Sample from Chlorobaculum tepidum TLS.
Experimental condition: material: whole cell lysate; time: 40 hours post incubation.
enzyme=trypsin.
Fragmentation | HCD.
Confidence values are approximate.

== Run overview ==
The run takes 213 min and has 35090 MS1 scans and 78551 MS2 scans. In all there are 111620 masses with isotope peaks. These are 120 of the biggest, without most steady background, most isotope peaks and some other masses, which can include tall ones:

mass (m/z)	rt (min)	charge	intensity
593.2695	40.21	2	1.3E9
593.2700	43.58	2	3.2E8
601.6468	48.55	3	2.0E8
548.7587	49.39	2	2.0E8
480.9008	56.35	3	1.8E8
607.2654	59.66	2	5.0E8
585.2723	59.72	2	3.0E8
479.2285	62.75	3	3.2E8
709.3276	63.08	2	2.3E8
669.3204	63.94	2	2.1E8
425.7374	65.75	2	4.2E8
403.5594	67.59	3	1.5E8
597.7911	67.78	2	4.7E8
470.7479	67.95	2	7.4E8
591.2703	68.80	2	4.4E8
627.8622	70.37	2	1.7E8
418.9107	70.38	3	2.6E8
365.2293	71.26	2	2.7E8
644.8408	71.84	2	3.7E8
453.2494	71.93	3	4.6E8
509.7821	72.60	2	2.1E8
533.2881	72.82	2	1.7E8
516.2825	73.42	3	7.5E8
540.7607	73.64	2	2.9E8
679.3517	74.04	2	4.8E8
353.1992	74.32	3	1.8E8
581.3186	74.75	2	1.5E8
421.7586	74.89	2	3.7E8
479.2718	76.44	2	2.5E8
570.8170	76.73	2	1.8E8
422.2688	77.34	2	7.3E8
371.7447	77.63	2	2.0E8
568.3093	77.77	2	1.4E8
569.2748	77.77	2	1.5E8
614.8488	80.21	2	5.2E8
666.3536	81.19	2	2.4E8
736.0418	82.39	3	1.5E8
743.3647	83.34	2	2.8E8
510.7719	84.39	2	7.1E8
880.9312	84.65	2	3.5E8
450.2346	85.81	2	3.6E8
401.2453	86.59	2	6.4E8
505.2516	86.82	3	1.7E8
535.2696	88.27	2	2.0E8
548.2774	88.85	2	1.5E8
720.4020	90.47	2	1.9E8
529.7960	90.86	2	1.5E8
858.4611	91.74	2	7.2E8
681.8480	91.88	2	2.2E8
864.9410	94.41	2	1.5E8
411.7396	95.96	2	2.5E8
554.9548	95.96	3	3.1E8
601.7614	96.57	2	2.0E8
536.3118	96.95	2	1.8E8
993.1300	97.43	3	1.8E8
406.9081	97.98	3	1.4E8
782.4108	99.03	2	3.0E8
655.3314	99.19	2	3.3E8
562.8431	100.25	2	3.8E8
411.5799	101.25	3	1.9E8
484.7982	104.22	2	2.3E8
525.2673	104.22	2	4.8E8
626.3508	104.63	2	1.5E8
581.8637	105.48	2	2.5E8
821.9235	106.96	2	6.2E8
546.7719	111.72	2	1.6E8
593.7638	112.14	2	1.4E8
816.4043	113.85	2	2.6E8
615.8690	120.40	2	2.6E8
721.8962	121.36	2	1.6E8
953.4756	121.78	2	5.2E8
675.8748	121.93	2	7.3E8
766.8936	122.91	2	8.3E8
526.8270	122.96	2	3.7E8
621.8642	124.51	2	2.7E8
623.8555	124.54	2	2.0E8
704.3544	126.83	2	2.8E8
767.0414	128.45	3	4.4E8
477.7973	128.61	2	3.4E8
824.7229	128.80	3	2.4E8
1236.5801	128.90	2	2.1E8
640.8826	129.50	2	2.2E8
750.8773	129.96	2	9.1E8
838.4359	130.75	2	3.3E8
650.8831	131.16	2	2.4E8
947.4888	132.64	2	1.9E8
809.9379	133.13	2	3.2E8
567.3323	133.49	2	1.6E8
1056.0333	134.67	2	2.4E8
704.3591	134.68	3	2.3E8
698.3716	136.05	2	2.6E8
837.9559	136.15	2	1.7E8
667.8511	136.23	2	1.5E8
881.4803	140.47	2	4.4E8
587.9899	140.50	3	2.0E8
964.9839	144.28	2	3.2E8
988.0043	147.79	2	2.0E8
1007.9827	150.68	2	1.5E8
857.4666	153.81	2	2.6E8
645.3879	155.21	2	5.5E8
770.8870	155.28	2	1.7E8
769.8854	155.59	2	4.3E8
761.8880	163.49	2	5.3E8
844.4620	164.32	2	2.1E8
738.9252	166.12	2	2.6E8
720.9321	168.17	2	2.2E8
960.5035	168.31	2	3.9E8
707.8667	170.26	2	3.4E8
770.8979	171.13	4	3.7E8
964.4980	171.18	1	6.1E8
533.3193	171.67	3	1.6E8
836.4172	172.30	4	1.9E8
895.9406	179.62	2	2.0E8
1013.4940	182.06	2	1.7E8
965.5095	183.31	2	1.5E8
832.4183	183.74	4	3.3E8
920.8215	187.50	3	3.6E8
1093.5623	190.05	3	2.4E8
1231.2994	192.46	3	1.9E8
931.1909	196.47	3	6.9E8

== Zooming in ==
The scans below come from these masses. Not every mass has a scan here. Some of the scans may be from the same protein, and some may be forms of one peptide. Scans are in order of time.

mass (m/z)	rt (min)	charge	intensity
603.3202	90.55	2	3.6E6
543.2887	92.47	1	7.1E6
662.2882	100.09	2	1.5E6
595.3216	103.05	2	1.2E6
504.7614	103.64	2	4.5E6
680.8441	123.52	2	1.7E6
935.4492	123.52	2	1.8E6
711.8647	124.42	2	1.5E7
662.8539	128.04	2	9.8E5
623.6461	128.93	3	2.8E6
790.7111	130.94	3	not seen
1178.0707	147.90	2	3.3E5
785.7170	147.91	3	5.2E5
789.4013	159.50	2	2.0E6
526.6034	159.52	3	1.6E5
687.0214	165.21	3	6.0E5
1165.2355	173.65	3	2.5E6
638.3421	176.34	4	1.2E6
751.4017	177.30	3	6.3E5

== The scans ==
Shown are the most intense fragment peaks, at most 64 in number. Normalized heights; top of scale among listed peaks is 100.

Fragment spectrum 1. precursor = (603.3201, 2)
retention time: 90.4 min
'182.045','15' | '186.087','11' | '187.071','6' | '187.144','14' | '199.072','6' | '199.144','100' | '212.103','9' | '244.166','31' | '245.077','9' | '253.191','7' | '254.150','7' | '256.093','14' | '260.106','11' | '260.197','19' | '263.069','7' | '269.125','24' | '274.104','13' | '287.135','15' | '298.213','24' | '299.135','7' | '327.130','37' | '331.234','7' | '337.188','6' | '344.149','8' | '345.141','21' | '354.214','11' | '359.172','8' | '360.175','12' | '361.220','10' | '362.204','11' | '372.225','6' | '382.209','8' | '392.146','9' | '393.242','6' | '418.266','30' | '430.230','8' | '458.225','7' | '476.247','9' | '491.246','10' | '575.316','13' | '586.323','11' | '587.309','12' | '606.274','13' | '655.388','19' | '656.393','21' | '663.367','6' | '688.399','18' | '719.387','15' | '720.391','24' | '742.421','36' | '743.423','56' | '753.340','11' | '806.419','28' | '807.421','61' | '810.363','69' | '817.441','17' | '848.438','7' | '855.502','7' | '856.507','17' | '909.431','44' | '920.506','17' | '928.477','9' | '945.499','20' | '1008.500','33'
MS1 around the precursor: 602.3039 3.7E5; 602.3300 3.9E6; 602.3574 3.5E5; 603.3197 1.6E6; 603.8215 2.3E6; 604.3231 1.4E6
Proposed peptides: {"GGATLSGGGLM(ox)LR": 0.90}
Protein: Uncharacterized protein (CT1012, Q8KDN3)
Explained peaks: y8-CH4SO at 742.421; y8 at 806.419; b4-H2O at 269.125; y7-CH4SO at 655.388; b4 at 287.135; y7 at 719.387; b3 at 186.087; b5-H2O at 382.209; y9-CH4SO at 855.502
Looks chimeric with: VVVVGFDENTK, charge 2, m/z 603.82; its peaks: b2 at 199.144; b3 at 298.213; y3 at 362.204; y4 at 491.246; y5 at 606.274; y6 at 753.340; y7 at 810.363; y8 at 909.431; y9 at 1008.500

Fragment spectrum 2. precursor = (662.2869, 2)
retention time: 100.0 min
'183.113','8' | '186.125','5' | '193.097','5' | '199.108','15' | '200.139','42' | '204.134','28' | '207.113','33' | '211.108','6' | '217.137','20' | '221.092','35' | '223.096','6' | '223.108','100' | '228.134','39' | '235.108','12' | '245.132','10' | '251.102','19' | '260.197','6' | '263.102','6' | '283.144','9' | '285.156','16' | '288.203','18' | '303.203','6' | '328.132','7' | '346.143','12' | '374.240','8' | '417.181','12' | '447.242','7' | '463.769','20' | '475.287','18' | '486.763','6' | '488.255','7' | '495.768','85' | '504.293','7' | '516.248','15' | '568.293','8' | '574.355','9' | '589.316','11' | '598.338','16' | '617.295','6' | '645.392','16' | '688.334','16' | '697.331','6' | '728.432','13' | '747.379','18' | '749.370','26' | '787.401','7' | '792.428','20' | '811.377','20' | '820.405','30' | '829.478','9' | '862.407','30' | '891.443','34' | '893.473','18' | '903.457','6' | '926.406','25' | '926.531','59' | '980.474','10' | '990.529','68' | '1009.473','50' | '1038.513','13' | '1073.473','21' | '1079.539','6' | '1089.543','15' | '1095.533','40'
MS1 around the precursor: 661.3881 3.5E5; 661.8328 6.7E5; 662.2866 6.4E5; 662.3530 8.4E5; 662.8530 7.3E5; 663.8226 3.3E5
Proposed peptides: {"SYFDNEM(ox)FVR": 0.99}
Protein: Uncharacterized protein (CT1012, Q8KDN3)
Explained peaks: a2 at 223.108; y8-CH4SO at 1009.473; y7-CH4SO at 862.407; y7 at 926.406; y8 at 1073.473; y6 at 811.377; b2 at 251.102; y6-CH4SO at 747.379; y4 at 568.293; y4-CH4SO at 504.293; y5 at 697.331
Looks chimeric with: YGIPTM(ox)AVTAVGK, charge 2, m/z 662.35; its peaks: y2 at 204.134; b2 at 221.092; y3 at 303.203; y4 at 374.240; y5 at 475.287; y6 at 574.355; y7 at 645.392; y8 at 792.428; y9 at 893.473; y10 at 990.529

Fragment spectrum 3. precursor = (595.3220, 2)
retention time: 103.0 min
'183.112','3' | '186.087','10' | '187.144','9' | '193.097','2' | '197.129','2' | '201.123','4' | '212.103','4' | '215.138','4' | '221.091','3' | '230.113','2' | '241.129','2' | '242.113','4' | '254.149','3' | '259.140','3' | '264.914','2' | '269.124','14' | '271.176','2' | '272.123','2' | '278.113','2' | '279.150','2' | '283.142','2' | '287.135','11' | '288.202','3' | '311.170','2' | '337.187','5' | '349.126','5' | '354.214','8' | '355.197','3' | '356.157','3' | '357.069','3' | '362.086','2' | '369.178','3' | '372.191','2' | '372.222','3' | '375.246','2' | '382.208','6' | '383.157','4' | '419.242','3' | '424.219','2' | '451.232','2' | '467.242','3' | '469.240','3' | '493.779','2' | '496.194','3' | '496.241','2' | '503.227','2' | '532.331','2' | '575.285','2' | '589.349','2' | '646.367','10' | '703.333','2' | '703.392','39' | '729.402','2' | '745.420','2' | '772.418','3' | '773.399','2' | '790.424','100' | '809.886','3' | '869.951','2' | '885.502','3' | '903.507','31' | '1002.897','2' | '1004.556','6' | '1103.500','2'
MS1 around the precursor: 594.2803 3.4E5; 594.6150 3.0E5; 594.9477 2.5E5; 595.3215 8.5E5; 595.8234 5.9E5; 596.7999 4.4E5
Relative to scan 1, the neutral mass is about 16.00 Da lighter. The peaks in common include scan 1's b3 and b4. Moved by the same mass: that scan's y7 to 703.392, y8 to 790.424.
Proposed peptides: {"GGATLSGGGLMLR": 0.99}
Protein: Uncharacterized protein (CT1012, Q8KDN3)
Explained peaks: y8 at 790.424; y7 at 703.392; y9 at 903.507; b4-H2O at 269.124; b4 at 287.135; b3 at 186.087; y6 at 646.367; internal TL-CO at 187.144; b5-H2O at 382.208; y10 at 1004.556; internal TL at 215.138; internal LS at 201.123; internal GAT-H2O at 212.103; a4 at 259.140; y3 at 419.242; y2 at 288.202; b6-H2O at 469.240; y9-H2O at 885.502; internal LS-H2O at 183.112; y8-H2O at 772.418; y5 at 589.349; internal TL-H2O at 197.129; y2-NH3 at 271.176; internal GAT at 230.113; y8-NH3 at 773.399; y4 at 532.331; y10-H2O++ at 493.779

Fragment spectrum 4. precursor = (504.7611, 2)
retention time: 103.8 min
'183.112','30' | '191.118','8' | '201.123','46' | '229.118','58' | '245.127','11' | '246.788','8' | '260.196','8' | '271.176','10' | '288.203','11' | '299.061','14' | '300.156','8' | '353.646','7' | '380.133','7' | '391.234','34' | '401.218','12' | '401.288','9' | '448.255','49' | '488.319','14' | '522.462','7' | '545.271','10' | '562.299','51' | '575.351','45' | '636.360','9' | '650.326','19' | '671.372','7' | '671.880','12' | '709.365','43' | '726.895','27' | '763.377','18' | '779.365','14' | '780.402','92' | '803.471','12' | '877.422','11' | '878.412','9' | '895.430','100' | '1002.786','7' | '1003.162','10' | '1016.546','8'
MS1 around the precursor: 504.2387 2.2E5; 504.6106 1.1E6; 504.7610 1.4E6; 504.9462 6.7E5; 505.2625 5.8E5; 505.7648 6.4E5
Proposed peptides: {"LDAFNGPFK": 0.99}
Protein: Uncharacterized protein (CT1012, Q8KDN3)
Explained peaks: y8 at 895.430; y7 at 780.402; b2 at 229.118; y5 at 562.299; y4 at 448.255; a2 at 201.123; y6 at 709.365; y3 at 391.234; y7-NH3 at 763.377; y8-H2O at 877.422; internal PF at 245.127; y5-NH3 at 545.271; b3 at 300.156

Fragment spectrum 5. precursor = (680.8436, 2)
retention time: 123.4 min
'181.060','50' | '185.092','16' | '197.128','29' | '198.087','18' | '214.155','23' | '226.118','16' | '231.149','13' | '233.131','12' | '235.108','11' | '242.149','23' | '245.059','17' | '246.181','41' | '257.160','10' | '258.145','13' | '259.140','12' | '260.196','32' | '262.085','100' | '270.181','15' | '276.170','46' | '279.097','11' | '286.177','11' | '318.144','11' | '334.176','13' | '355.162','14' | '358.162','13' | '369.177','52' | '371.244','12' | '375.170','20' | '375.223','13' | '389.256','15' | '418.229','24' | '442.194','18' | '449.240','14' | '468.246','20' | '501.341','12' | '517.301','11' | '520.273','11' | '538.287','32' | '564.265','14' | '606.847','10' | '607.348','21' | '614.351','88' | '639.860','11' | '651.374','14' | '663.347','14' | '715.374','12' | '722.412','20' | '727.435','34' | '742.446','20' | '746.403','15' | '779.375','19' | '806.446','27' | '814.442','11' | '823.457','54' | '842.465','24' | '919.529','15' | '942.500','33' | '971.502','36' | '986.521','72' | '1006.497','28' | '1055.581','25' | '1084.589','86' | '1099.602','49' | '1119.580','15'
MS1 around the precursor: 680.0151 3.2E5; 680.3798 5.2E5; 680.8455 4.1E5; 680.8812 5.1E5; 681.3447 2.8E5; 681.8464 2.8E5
Proposed peptides: {"NM(ox)LYTALYDIK": 0.99}
Protein: 1-deoxy-D-xylulose-5-phosphate synthase (dxs, Q8KFI9)
Explained peaks: b2 at 262.085; y8 at 986.521; y7 at 823.457; y9 at 1099.602; y2 at 260.196; y4 at 538.287; y6 at 722.412; b3 at 375.170; b2-CH4SO at 198.087; b2-NH3 at 245.059; y5 at 651.374; internal LYTA at 449.240; y3 at 375.223; internal TAL at 286.177; y4-H2O at 520.273

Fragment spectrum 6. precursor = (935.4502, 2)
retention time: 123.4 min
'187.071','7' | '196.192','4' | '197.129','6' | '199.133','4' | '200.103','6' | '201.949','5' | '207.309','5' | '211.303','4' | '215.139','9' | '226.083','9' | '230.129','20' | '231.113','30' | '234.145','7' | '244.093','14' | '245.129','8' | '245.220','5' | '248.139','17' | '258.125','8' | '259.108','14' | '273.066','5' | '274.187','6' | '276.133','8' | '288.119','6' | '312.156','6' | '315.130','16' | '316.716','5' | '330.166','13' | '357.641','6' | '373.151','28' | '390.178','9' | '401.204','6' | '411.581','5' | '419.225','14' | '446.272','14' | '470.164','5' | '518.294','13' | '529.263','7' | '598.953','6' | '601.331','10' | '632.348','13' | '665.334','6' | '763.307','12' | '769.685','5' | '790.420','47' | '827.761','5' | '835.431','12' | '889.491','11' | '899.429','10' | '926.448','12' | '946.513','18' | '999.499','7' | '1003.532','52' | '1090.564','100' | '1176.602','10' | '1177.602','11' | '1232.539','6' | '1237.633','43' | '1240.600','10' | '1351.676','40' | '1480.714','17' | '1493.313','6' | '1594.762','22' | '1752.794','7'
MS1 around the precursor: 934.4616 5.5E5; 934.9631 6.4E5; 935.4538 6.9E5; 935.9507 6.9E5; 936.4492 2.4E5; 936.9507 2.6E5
Proposed peptides: {"QFNENFSGGVGTWTAVR": 0.99}
Protein: Uncharacterized protein (CT1012, Q8KDN3)
Explained peaks: y11 at 1090.564; y10 at 1003.532; y7 at 790.420; y12 at 1237.633; y13 at 1351.676; b3-NH3 at 373.151; y15 at 1594.762; y9 at 946.513; a2 at 248.139; y14 at 1480.714; y4 at 446.272; b2-NH3 at 259.108; internal NE at 244.093; y5 at 632.348; parent-H2O++ at 926.448; b6-NH3 at 763.307; y8 at 889.491; b3 at 390.178; internal NE-H2O at 226.083; b2 at 276.133; b2-H2O at 258.125; y2 at 274.187

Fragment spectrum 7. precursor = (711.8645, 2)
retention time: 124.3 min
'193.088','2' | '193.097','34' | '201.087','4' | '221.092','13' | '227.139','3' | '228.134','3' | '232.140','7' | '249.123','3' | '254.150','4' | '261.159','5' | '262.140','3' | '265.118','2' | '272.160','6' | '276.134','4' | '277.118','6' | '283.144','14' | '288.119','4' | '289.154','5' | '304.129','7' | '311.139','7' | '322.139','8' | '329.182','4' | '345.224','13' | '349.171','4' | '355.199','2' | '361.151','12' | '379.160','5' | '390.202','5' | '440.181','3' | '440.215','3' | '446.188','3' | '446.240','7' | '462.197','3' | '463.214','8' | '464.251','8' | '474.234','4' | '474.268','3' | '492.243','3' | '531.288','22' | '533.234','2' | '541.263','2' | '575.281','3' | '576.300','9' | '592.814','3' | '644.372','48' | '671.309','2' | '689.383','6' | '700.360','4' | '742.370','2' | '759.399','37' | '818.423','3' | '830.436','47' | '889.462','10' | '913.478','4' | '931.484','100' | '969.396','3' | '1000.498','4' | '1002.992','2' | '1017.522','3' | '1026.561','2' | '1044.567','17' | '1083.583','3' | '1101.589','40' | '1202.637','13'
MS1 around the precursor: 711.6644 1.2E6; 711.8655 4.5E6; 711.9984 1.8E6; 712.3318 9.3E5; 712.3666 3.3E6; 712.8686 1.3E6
Proposed peptides: {"GYTGLTADLGELGR": 0.99}
Protein: Uncharacterized protein (CT1012, Q8KDN3)
Explained peaks: y9 at 931.484; y6 at 644.372; y8 at 830.436; y11 at 1101.589; y7 at 759.399; a2 at 193.097; y5 at 531.288; y10 at 1044.567; b2 at 221.092; y12 at 1202.637; y3 at 345.224; b4-H2O at 361.151; a5 at 464.251; b3 at 322.139; b3-H2O at 304.129; y2 at 232.140; internal TGL at 272.160; b4 at 379.160; internal TGL-H2O at 254.150; y9-H2O at 913.478; internal TAD at 288.119; b5-H2O at 474.234; y4 at 474.268; b5 at 492.243; b6-H2O at 575.281; y11-H2O at 1083.583; y12-H2O++ at 592.814; internal YT at 265.118; y10-H2O at 1026.561; y7-NH3 at 742.370

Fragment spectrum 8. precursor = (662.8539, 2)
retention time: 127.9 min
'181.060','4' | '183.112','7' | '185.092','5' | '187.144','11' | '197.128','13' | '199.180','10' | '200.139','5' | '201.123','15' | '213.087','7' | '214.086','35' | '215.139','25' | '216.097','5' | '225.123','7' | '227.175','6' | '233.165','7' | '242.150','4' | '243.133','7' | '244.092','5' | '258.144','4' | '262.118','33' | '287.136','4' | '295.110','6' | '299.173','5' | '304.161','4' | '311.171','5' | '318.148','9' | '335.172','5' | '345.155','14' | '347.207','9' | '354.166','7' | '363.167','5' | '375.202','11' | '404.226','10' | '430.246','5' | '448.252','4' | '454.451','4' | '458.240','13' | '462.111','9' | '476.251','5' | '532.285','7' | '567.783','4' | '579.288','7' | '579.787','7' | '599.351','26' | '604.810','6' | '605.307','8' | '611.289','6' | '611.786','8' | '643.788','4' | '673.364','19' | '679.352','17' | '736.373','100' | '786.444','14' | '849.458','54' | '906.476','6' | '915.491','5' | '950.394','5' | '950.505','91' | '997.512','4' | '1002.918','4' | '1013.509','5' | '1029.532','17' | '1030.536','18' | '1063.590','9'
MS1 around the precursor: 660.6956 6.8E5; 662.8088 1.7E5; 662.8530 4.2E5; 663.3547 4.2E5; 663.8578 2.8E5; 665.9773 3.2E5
Proposed peptides: {"GGFITIGFQGTAR": 0.99}
Protein: Uncharacterized protein (CT1012, Q8KDN3)
Explained peaks: y7 at 736.373; y9 at 950.505; y8 at 849.458; b3 at 262.118; internal IT at 215.139; y6 at 679.352; b5-H2O at 458.240; internal IT-H2O at 197.128; internal IT-CO at 187.144; b4 at 375.202; y4 at 404.226; y10 at 1063.590; y3 at 347.207; y5 at 532.285; b5 at 476.251; internal QGT at 287.136; a5 at 448.252

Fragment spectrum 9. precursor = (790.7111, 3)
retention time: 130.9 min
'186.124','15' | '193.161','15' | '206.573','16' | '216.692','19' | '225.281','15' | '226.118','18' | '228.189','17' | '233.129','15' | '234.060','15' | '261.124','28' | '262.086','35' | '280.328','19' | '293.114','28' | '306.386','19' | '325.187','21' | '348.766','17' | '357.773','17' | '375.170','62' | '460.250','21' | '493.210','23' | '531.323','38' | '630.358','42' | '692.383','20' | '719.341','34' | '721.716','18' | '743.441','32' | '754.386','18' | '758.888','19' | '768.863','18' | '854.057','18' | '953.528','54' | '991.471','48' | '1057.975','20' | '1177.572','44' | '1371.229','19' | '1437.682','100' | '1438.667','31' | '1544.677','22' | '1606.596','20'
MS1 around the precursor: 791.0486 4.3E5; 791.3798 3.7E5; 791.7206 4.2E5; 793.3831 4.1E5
Proposed peptides: {"AAYESLSLPAGESM(ox)GM(ox)LGLGVER": 0.60}
Protein: Uncharacterized protein (CT1012, Q8KDN3), if the peptide is right
Explained peaks: y6 at 630.358; y7 at 743.441; y14 at 1438.667; y4 at 460.250
Looks chimeric with: M(ox)NIYIGNLPYSVTDEDLRDK, charge 3, m/z 791.39; its peaks: b2 at 262.086; b3 at 375.170; y4 at 531.323; y8 at 991.471; y10 at 1177.572; y12 at 1437.682

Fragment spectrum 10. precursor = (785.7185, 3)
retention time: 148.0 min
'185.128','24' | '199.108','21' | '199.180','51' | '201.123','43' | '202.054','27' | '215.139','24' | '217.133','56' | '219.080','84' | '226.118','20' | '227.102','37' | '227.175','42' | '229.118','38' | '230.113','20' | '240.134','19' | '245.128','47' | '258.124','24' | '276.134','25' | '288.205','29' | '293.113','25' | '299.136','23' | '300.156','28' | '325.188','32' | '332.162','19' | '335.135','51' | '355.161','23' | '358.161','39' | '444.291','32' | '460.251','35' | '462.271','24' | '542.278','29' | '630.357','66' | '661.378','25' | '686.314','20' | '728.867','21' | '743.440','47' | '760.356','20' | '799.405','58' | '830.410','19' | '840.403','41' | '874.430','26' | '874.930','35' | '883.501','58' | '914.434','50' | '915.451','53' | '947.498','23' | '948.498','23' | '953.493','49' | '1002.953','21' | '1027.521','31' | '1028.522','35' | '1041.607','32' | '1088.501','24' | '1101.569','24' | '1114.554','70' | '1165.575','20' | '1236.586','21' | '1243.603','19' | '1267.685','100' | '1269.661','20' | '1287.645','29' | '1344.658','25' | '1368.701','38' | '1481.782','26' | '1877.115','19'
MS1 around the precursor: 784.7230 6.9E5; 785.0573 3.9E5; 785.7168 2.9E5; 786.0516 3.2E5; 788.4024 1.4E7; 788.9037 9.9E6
Proposed peptides: {"AAYESLSLPAGESMGM(ox)LGLGVER with an M+1 precursor": 0.85}
Protein: Uncharacterized protein (CT1012, Q8KDN3)
Explained peaks: y6 at 630.357; y9-CH4SO at 883.501; y7 at 743.440; y4 at 460.251; y11-CH4SO at 1101.569; y9 iso1 at 948.498; y9 at 947.498; y11 at 1165.575

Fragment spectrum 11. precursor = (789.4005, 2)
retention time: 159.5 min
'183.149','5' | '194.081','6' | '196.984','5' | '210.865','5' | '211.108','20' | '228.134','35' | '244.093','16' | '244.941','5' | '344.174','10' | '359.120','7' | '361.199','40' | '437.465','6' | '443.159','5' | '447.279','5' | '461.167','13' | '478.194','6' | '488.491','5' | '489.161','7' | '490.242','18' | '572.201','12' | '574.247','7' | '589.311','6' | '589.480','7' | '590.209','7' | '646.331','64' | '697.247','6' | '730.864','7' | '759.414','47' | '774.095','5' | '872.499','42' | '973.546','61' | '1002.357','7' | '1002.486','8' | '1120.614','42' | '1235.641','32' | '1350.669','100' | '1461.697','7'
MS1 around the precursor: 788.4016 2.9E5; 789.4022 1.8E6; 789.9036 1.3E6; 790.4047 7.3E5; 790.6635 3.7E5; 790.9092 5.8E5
Proposed peptides: {"VQDDFTLLGVEWR": 0.99}
Protein: Uncharacterized protein (CT1012, Q8KDN3)
Explained peaks: y11 at 1350.669; y5 at 646.331; y8 at 973.546; y6 at 759.414; y9 at 1120.614; y7 at 872.499; y2 at 361.199; b2 at 228.134; y10 at 1235.641; b2-NH3 at 211.108; y3 at 490.242; internal QD at 244.093; y2-NH3 at 344.174; y12-NH3 at 1461.697; internal QDD at 359.120; y12-H2O++ at 730.864; y4 at 589.311

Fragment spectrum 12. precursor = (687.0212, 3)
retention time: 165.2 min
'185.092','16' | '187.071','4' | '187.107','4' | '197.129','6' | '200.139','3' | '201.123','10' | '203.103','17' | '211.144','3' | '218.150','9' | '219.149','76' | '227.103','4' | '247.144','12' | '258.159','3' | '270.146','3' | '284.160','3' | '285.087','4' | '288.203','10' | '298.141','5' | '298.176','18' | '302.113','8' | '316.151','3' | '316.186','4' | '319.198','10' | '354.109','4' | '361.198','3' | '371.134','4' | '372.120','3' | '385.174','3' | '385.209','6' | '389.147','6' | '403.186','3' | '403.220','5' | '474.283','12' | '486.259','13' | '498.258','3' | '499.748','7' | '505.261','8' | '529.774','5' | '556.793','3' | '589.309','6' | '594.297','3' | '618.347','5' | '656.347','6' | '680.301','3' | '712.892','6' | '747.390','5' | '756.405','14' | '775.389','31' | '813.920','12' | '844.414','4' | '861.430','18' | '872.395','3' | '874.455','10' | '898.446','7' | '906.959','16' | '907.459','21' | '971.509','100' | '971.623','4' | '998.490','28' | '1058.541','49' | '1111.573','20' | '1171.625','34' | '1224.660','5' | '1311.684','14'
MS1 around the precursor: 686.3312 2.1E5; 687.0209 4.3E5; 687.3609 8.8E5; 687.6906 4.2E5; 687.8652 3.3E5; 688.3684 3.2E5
Proposed peptides: {"FVWDSLSLLHNEIGETAK": 0.99}
Protein: 1-deoxy-D-xylulose-5-phosphate synthase (dxs, Q8KFI9)
Explained peaks: a2 at 219.149; y9 at 998.490; y16++ iso1 at 907.459; y10 at 1111.573; y8 at 861.430; y16++ at 906.959; y14++ at 756.405; y12 at 1311.684; b2 at 247.144; y15++ at 813.920; y2-NH3 at 201.123; y3 at 319.198; y2 at 218.150; y5 at 505.261; y9++ at 499.748; y16-NH3++ at 898.446; internal WDS at 389.147; y13++ at 712.892; y12++ at 656.347; y6 at 618.347; y11 at 1224.660; y7 at 747.390; internal DSL-H2O at 298.141; internal WDS-H2O at 371.134; y8-NH3 at 844.414; internal DSL at 316.151; y2-H2O at 200.139
Looks chimeric with: TTLSPVWDLWR, charge 2, m/z 687.36; its peaks: b2 at 203.103; b3 at 316.186; y2 at 361.198; b4 at 403.220; y3 at 474.283; y4 at 589.309; y5 at 775.389; y6 at 874.455; y7 at 971.509; y8 at 1058.541; y9 at 1171.625

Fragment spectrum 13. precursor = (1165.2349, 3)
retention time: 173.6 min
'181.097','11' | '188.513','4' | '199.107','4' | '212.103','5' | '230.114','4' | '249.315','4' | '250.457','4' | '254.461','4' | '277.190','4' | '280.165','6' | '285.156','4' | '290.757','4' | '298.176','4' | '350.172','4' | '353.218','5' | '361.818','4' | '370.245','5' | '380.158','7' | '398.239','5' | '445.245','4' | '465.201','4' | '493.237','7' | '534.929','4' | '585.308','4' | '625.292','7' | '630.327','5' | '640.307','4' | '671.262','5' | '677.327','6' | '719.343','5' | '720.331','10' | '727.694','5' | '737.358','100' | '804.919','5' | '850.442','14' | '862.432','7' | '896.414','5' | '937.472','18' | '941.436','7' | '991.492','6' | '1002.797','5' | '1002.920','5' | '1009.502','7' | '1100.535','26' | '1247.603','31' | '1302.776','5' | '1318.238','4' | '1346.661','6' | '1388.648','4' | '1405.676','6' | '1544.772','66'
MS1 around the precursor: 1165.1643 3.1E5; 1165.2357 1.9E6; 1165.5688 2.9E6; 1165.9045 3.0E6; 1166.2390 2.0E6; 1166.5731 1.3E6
Proposed peptides: {"IGAGVSYVDFPNGGAIDSTQPTVFYSIPFGSSSR": 0.90}
Protein: Uncharacterized protein (CT1012, Q8KDN3)
Explained peaks: y7 at 737.358; y14 at 1544.772; y11 at 1247.603; y10 at 1100.535; y9 at 937.472; y8 at 850.442; internal PT-H2O at 181.097; y7-NH3 at 720.331; b9 at 862.432; b10 at 1009.502; y5 at 493.237; y12 at 1346.661; internal PTV-H2O at 280.165; b10-H2O at 991.492; b15 at 1405.676; a5 at 370.245; internal PN at 212.103; y7-H2O at 719.343; b5 at 398.239; b7-H2O at 630.327; internal PTV at 298.176; b15-NH3 at 1388.648; y6 at 640.307; internal SYVD at 465.201; internal GAGV at 285.156; internal PTVF at 445.245; internal TQ at 230.114; internal VSY at 350.172; internal PT at 199.107

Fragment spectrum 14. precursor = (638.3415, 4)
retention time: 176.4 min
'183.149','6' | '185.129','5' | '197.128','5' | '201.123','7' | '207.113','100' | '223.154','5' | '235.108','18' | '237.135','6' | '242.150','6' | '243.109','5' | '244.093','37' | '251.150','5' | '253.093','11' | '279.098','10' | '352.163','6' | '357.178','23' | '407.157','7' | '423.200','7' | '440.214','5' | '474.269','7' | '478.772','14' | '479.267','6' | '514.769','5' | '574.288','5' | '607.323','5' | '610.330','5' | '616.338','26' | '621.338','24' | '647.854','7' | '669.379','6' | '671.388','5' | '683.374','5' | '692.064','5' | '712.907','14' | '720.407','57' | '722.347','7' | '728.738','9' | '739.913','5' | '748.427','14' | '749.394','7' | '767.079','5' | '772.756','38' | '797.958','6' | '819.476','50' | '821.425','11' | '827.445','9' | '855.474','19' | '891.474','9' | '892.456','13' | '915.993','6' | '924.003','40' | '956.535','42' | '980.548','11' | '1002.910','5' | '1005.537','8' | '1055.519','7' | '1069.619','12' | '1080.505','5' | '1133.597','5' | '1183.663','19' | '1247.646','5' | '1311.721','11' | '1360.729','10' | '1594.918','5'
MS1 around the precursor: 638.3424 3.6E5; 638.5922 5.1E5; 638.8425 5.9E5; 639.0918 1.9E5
Proposed peptides: {"AYDQLIHDVALQNLHVVFAIDR": 0.99}
Protein: 1-deoxy-D-xylulose-5-phosphate synthase (dxs, Q8KFI9)
Explained peaks: a2 at 207.113; y6 at 720.407; y7 at 819.476; y8 at 956.535; y16++ at 924.003; y20+++ at 772.756; internal DQ at 244.093; y16+++ at 616.338; y5 at 621.338; internal DQL at 357.178; y15++ at 855.474; y10 at 1183.663; b2 at 235.108; y12++ at 712.907; y8++ at 478.772; y13++ at 748.427; y9 at 1069.619; y11 at 1311.721; internal HD at 253.093; y17++ at 980.548; internal YD at 279.098; internal HDVA at 423.200; internal YDQ at 407.157; y11-NH3++ at 647.854; b9 at 1055.519; y4 at 474.269; internal QL at 242.150; internal HDV at 352.163; internal LIHD at 479.267; y14++ at 797.958; internal HV at 237.135; internal IH at 251.150; y14 at 1594.918; y13-NH3++ at 739.913; internal QN at 243.109; internal IH-CO at 223.154; internal AL at 185.129

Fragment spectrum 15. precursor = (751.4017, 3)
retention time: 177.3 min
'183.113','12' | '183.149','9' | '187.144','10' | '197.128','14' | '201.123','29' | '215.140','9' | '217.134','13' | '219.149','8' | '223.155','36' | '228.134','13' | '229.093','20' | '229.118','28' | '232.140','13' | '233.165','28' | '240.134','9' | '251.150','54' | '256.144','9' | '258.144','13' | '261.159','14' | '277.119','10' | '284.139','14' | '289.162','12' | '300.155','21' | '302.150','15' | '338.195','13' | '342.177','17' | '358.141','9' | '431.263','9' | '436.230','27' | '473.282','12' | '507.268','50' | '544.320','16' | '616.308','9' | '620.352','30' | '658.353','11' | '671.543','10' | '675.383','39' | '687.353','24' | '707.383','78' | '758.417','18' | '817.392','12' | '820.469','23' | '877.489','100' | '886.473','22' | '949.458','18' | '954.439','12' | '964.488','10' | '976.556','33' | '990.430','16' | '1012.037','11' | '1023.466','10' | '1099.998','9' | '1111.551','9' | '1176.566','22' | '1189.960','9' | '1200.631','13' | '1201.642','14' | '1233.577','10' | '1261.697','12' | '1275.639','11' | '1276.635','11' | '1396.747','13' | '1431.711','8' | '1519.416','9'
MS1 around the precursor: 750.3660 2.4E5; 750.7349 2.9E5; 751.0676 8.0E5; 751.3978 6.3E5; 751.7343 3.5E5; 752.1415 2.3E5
Proposed peptides: {"LDAFNGPFKADVVGLSLAFGGR with an M+1 precursor": 0.99}
Protein: Uncharacterized protein (CT1012, Q8KDN3)
Explained peaks: y9 at 877.489; y7 at 707.383; y5 at 507.268; y10 at 976.556; y6 at 620.352; a2 at 201.123; b2 at 229.118; y4 at 436.230; y8 at 820.469; b11 at 1176.566; b3 at 300.155; internal GPF at 302.150; internal GLS at 258.144; y2 at 232.140; y3 at 289.162; y13 at 1261.697; internal PFKADV at 658.353; y20++ at 1012.037; b12 iso1 at 1276.635; b12 at 1275.639; internal GLS-H2O at 240.134

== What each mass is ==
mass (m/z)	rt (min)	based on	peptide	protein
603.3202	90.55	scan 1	GGATLSGGGLM(ox)LR	Uncharacterized protein (Q8KDN3)
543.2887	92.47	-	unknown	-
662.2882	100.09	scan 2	SYFDNEM(ox)FVR	Uncharacterized protein (Q8KDN3)
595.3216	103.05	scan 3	GGATLSGGGLMLR	Uncharacterized protein (Q8KDN3)
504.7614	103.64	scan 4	LDAFNGPFK	Uncharacterized protein (Q8KDN3)
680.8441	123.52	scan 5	NM(ox)LYTALYDIK	dxs
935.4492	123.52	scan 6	QFNENFSGGVGTWTAVR	Uncharacterized protein (Q8KDN3)
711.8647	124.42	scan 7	GYTGLTADLGELGR	Uncharacterized protein (Q8KDN3)
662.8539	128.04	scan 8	GGFITIGFQGTAR	Uncharacterized protein (Q8KDN3)
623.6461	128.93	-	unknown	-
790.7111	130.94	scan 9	AAYESLSLPAGESM(ox)GM(ox)LGLGVER (uncertain)	Uncharacterized protein (Q8KDN3), if the peptide is right
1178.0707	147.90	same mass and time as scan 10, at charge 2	AAYESLSLPAGESMGM(ox)LGLGVER with an M+1 precursor	Uncharacterized protein (Q8KDN3)
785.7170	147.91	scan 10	AAYESLSLPAGESMGM(ox)LGLGVER with an M+1 precursor	Uncharacterized protein (Q8KDN3)
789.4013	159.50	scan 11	VQDDFTLLGVEWR	Uncharacterized protein (Q8KDN3)
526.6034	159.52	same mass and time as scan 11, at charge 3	VQDDFTLLGVEWR	Uncharacterized protein (Q8KDN3)
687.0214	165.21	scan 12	FVWDSLSLLHNEIGETAK	dxs
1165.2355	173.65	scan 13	IGAGVSYVDFPNGGAIDSTQPTVFYSIPFGSSSR	Uncharacterized protein (Q8KDN3)
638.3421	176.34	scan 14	AYDQLIHDVALQNLHVVFAIDR	dxs
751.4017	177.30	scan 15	LDAFNGPFKADVVGLSLAFGGR with an M+1 precursor	Uncharacterized protein (Q8KDN3)

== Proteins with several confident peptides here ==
- Scans 1, 2, 3, 4, 6, 7, 8, 10, 11, 13 and 15: 10 peptides of Uncharacterized protein (CT1012, Q8KDN3). These scans cover residues 36-75, 79-91, 113-173, 205-227 and 458-479 of its 479 residues. Scan 9 may belong here too.
- Scans 5, 12 and 14: 3 peptides of 1-deoxy-D-xylulose-5-phosphate synthase (dxs, Q8KFI9). These scans cover residues 209-226, 405-426 and 465-475 of its 635 residues.